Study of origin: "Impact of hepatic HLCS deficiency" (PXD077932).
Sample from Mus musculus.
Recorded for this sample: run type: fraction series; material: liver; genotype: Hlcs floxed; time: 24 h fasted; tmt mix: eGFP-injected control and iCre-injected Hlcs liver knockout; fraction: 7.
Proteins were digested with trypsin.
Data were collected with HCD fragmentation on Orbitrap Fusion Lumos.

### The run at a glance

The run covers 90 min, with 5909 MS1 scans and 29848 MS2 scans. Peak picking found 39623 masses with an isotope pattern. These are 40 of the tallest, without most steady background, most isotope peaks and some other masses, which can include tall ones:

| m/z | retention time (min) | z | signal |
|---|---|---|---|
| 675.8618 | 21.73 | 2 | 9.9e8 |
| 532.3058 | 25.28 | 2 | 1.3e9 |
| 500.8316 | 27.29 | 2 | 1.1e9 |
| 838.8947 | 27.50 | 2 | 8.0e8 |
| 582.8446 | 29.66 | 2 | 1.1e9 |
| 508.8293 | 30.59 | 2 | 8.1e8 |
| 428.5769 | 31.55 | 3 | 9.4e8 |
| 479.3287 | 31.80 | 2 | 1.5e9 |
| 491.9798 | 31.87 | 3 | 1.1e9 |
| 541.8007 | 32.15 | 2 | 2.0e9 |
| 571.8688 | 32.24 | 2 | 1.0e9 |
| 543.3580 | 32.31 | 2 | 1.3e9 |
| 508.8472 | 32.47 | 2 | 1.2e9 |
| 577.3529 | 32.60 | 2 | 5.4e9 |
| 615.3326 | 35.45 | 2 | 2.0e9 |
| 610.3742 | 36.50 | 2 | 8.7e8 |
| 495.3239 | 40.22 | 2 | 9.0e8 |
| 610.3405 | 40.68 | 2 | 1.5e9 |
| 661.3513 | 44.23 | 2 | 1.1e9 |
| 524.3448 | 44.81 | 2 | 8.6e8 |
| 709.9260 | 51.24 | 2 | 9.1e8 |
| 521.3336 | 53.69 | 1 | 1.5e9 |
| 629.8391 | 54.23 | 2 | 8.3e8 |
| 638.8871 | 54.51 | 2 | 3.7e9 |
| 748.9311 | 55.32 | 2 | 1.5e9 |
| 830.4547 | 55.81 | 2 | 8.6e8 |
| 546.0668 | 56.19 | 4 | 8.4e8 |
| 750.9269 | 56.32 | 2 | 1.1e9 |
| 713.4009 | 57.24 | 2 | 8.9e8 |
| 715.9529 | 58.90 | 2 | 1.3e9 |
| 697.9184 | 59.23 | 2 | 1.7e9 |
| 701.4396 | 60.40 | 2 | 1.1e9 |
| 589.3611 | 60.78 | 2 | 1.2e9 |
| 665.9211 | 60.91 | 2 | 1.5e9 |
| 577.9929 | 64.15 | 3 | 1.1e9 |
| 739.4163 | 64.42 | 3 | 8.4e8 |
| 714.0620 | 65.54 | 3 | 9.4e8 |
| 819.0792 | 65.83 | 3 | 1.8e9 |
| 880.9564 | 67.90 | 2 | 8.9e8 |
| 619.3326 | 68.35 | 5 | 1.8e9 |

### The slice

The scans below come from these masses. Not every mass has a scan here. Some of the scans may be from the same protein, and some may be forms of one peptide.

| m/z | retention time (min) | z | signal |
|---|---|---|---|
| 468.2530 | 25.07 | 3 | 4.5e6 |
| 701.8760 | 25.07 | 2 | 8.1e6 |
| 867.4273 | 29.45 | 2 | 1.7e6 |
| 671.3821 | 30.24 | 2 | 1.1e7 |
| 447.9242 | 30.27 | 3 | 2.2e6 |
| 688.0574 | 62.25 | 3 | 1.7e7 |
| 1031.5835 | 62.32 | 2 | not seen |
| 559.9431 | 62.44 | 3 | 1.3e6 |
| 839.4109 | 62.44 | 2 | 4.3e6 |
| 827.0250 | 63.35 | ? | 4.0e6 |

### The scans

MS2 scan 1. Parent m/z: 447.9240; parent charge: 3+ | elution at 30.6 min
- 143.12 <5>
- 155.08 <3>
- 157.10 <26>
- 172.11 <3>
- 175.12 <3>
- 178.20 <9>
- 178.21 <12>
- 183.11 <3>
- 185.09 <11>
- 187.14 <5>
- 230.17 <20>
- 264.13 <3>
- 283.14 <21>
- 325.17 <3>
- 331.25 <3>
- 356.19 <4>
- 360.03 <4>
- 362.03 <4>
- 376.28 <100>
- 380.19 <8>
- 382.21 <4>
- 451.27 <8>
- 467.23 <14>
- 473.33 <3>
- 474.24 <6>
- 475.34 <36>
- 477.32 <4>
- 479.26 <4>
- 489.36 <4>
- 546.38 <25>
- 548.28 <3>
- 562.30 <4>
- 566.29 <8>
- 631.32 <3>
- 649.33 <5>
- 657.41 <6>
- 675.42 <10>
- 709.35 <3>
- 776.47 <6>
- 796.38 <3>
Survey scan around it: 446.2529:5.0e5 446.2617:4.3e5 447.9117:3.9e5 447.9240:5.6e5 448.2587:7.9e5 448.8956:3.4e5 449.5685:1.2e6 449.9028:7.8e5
Sequence: SPPGQVTEAVK(tmt) - confident, 99%
From: Aldo-keto reductase family 1 member B1 (Akr1b1, P45376)
Matched peaks: internal-PG = 155.08, a2 = 157.10, b2 = 185.09, cleaved tag = 230.17, b3-H2O = 264.13, internal-PGQ = 283.14, y1 = 376.28, internal-PPGQ = 380.19, internal-PGQV = 382.21, b5 = 467.23, y2 = 475.34, internal-PPGQV = 479.26, y3 = 546.38, b6-H2O = 548.28, b6 = 566.29, b7-H2O = 649.33, y4-H2O = 657.41, y4 = 675.42, y5 = 776.47, b8 = 796.38

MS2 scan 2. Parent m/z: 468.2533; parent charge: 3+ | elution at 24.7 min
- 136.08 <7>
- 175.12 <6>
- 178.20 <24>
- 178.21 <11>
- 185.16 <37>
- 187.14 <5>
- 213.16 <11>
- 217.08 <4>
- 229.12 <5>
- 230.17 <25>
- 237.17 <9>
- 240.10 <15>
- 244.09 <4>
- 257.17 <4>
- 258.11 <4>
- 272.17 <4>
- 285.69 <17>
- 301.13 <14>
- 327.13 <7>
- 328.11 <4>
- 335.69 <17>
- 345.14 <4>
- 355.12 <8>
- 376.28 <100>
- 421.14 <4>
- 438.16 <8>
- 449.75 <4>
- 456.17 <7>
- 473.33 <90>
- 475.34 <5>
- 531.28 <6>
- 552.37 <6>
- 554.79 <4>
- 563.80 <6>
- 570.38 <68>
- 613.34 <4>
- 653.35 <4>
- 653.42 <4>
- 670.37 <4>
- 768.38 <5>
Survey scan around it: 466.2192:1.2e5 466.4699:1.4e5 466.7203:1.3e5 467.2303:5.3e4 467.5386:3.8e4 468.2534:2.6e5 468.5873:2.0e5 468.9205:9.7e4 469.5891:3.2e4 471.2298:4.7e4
Sequence: IVEQDTM(ox)PPK(tmt) - confident, 99%
From: ATP-dependent RNA helicase DDX3X (Ddx3x, Q62167) (or a close relative)
Matched peaks: a2 = 185.16, b2 = 213.16, internal-DT = 217.08, internal-VE = 229.12, cleaved tag = 230.17, y2++ = 237.17, internal-EQ-H2O = 240.10, internal-QD = 244.09, internal-EQ = 258.11, y3++ = 285.69, internal-QDT-H2O = 327.13, internal-QDT = 345.14, y1 = 376.28, y2 = 473.33, y7++ = 531.28, y3-H2O = 552.37, y3 = 570.38, y4-CH4SO = 653.42

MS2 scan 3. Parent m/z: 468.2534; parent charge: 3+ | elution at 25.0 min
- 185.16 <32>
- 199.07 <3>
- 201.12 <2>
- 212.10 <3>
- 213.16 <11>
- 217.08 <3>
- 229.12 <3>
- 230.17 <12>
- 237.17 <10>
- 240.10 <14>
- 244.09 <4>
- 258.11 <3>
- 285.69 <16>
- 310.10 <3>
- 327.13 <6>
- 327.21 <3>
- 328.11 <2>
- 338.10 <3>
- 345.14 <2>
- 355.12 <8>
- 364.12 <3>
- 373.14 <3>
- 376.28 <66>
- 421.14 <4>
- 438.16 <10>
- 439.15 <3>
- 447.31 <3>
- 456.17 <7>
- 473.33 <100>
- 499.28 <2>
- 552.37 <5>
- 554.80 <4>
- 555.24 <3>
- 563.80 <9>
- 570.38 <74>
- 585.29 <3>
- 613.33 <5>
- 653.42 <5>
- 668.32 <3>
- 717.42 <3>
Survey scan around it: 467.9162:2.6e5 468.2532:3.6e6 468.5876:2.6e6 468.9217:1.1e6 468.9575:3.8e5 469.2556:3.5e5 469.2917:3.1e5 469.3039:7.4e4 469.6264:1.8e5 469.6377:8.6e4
The same precursor as scan 2 and at about the same time. The peaks in common include scan 2's b2, y1, y2, y2++, y3 and y3++.
Sequence: IVEQDTM(ox)PPK(tmt) - confident, 99%
From: ATP-dependent RNA helicase DDX3X (Ddx3x, Q62167) (or a close relative)
Matched peaks: a2 = 185.16, internal-DT-H2O = 199.07, internal-VE-CO = 201.12, b2 = 213.16, internal-DT = 217.08, internal-VE = 229.12, cleaved tag = 230.17, y2++ = 237.17, internal-EQ-H2O = 240.10, internal-QD = 244.09, internal-EQ = 258.11, y3++ = 285.69, internal-QDT-H2O = 327.13, internal-QDT = 345.14, internal-EQD-H2O = 355.12, internal-DTM(ox) = 364.12, internal-EQD = 373.14, y1 = 376.28, y2 = 473.33, y3-H2O = 552.37, y3 = 570.38, b5 = 585.29, y4-CH4SO = 653.42, b6-H2O = 668.32, y4 = 717.42

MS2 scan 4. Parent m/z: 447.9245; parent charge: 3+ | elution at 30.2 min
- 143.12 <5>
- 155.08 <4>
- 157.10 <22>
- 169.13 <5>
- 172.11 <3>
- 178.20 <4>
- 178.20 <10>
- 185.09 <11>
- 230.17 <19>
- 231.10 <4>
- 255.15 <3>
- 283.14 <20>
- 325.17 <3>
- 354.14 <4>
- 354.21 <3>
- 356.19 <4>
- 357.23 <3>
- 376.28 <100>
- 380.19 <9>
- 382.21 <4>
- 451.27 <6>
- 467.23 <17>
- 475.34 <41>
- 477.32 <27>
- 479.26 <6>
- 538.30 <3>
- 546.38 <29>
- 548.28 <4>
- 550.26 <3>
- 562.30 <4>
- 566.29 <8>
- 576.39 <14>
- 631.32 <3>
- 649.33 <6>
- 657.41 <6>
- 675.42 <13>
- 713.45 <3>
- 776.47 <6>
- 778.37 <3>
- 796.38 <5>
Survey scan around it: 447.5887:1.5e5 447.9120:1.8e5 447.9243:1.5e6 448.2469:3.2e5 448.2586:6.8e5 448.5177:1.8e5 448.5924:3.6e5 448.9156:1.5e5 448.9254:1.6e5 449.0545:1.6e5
Same precursor as scan 1 and at about the same time. Recurring here: scan 1's b5, b6, b8, y1, y2, y3, y4 and y5.
Sequence: SPPGQVTEAVK(tmt) - confident, 99%
From: Aldo-keto reductase family 1 member B1 (Akr1b1, P45376)
Matched peaks: internal-PG = 155.08, a2 = 157.10, b2 = 185.09, cleaved tag = 230.17, internal-TE = 231.10, internal-PGQ = 283.14, y8+++ = 354.21, y1 = 376.28, internal-PPGQ = 380.19, internal-PGQV = 382.21, b5 = 467.23, y2 = 475.34, internal-PPGQV = 479.26, a6 = 538.30, y3 = 546.38, b6-H2O = 548.28, b6 = 566.29, b7-H2O = 649.33, y4-H2O = 657.41, y4 = 675.42, y5 = 776.47, b8-H2O = 778.37, b8 = 796.38

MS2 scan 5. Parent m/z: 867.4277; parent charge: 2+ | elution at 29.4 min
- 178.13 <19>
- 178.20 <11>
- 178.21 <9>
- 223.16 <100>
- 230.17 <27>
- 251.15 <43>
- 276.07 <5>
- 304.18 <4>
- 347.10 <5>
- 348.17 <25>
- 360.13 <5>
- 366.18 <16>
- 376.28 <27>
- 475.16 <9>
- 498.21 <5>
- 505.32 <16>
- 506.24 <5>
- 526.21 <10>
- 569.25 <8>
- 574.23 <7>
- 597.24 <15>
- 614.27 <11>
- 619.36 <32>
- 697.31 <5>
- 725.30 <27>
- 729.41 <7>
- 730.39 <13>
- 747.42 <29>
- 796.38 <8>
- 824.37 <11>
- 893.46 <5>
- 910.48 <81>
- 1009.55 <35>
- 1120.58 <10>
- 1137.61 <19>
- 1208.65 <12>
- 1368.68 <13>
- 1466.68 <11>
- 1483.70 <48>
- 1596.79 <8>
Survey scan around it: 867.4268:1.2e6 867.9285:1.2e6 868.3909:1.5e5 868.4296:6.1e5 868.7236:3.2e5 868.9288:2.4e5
Sequence: HIDC(cam)AQVYQNEK(tmt) - confident, 99%
From: Aldo-keto reductase family 1 member B1 (Akr1b1, P45376)
Matched peaks: a2 = 223.16, cleaved tag = 230.17, b2 = 251.15, internal-DC(cam) = 276.07, internal-DC(cam)A = 347.10, b3-H2O = 348.17, internal-C(cam)AQ = 360.13, b3 = 366.18, y1 = 376.28, internal-DC(cam)AQ = 475.16, a4 = 498.21, y2 = 505.32, b4 = 526.21, a5 = 569.25, b5 = 597.24, y3 = 619.36, a6 = 697.31, b6 = 725.30, y4-H2O = 729.41, y4-NH3 = 730.39, y4 = 747.42, a7 = 796.38, b7 = 824.37, y5-NH3 = 893.46, y5 = 910.48, y6 = 1009.55, y7-NH3 = 1120.58, y7 = 1137.61, y8 = 1208.65, y9 = 1368.68, y10-NH3 = 1466.68, y10 = 1483.70, y11 = 1596.79

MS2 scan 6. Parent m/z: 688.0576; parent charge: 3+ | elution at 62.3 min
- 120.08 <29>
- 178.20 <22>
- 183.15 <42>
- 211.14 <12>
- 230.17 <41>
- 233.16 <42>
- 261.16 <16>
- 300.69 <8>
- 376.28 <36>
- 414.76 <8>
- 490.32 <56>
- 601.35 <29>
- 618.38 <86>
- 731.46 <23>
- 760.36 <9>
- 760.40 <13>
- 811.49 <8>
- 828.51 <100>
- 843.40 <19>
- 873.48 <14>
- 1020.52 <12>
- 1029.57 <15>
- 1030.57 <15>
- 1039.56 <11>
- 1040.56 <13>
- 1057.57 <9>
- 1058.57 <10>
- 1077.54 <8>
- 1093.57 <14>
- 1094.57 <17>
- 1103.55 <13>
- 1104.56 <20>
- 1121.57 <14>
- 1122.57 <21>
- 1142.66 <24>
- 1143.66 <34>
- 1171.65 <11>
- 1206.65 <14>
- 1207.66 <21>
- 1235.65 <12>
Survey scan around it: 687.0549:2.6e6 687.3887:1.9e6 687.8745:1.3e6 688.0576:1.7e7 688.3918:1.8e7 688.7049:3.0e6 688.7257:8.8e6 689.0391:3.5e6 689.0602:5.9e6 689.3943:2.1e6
Sequence: LFLDRDLM(ox)TLPIQNK(tmt) - confident, 99%
From: Ferrochelatase, mitochondrial (Fech, P22315)
Matched peaks: imm F = 120.08, internal-LP-CO = 183.15, internal-LP = 211.14, cleaved tag = 230.17, a2 = 233.16, b2 = 261.16, y1 = 376.28, y5++ = 414.76, y2 = 490.32, y3-NH3 = 601.35, y3 = 618.38, y4 = 731.46, b6 = 760.40, y5-NH3 = 811.49, y5 = 828.51, b7 = 873.48, b8 = 1020.52, b9-CH4SO = 1057.57, b9-CH4SO isotope = 1058.57, a9 = 1093.57, a9 isotope = 1094.57, b9-H2O = 1103.55, b9 = 1121.57

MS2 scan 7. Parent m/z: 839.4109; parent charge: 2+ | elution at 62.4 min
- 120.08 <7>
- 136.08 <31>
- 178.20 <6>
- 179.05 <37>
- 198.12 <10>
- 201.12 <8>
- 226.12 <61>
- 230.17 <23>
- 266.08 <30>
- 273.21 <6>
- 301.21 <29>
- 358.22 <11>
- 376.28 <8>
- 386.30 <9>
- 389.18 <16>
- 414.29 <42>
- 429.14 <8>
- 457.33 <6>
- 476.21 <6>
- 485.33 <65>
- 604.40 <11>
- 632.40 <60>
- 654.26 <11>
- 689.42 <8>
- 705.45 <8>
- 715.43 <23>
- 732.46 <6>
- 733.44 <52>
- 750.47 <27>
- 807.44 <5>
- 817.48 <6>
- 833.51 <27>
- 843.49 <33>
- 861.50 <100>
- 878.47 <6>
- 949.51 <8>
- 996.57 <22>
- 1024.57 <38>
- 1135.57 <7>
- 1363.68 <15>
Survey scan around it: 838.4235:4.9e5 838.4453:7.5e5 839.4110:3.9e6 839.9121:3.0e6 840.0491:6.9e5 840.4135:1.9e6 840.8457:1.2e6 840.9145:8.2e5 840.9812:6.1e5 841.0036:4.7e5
Sequence: (tmt)-AIAFTQYPQYSC(cam) - confident, 99%
From: Ferrochelatase, mitochondrial (Fech, P22315)
Matched peaks: imm F = 120.08, imm Y = 136.08, y1 = 179.05, internal-PQ-CO = 198.12, internal-PQ = 226.12, cleaved tag = 230.17, y2 = 266.08, a1 = 273.21, b1 = 301.21, a2 = 386.30, internal-QYP = 389.18, b2 = 414.29, y3 = 429.14, a3 = 457.33, internal-PQYS = 476.21, b3 = 485.33, a4 = 604.40, b4 = 632.40, y5 = 654.26, a5 = 705.45, b5-H2O = 715.43, b5 = 733.44, a6 = 833.51, b6-H2O = 843.49, b6 = 861.50, a7 = 996.57, b7 = 1024.57

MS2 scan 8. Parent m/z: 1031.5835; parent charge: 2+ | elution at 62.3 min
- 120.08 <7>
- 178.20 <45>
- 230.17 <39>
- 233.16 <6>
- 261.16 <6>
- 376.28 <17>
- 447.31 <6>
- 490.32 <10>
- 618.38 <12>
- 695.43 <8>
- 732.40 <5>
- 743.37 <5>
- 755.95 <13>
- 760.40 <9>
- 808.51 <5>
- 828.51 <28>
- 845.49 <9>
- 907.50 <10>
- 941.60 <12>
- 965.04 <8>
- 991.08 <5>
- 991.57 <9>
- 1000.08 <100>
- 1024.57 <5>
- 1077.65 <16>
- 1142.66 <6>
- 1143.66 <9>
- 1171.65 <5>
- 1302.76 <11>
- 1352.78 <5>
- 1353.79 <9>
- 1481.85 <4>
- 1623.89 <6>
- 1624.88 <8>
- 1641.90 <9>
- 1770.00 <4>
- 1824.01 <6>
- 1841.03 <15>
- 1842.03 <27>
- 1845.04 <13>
The same neutral mass as scan 6, at another charge and at about the same time. Recurring here: scan 6's b2, b6, y1, y2, y3 and y5.
Sequence: LFLDRDLM(ox)TLPIQNK(tmt) - confident, 99%
From: Ferrochelatase, mitochondrial (Fech, P22315)
Matched peaks: imm F = 120.08, cleaved tag = 230.17, a2 = 233.16, b2 = 261.16, y1 = 376.28, y2 = 490.32, y3 = 618.38, a6 = 732.40, b6-NH3 = 743.37, b6 = 760.40, y5 = 828.51, y6 = 941.60, y9 = 1302.76, y10-CH4SO = 1353.79

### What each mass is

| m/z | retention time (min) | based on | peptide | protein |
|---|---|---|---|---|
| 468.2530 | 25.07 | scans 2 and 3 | IVEQDTM(ox)PPK(tmt) | Ddx3x (or a close relative) |
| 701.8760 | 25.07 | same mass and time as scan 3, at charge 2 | IVEQDTM(ox)PPK(tmt) | Ddx3x (or a close relative) |
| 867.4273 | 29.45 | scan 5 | HIDC(cam)AQVYQNEK(tmt) | Akr1b1 |
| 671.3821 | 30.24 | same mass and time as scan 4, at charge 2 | SPPGQVTEAVK(tmt) | Akr1b1 |
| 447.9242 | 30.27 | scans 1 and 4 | SPPGQVTEAVK(tmt) | Akr1b1 |
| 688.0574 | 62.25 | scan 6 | LFLDRDLM(ox)TLPIQNK(tmt) | Fech |
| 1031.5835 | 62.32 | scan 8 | LFLDRDLM(ox)TLPIQNK(tmt) | Fech |
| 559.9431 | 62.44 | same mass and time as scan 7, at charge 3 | (tmt)-AIAFTQYPQYSC(cam) | Fech |
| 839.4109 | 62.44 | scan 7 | (tmt)-AIAFTQYPQYSC(cam) | Fech |
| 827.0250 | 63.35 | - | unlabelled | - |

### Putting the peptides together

- Scans 1, 4 and 5: 2 peptides of Aldo-keto reductase family 1 member B1 (Akr1b1, P45376). These scans cover residues 23-33 and 42-53 of its 316 residues.
- Scans 6, 7 and 8: 2 peptides of Ferrochelatase, mitochondrial (Fech, P22315). These scans cover residues 91-105 and 184-195 of its 422 residues.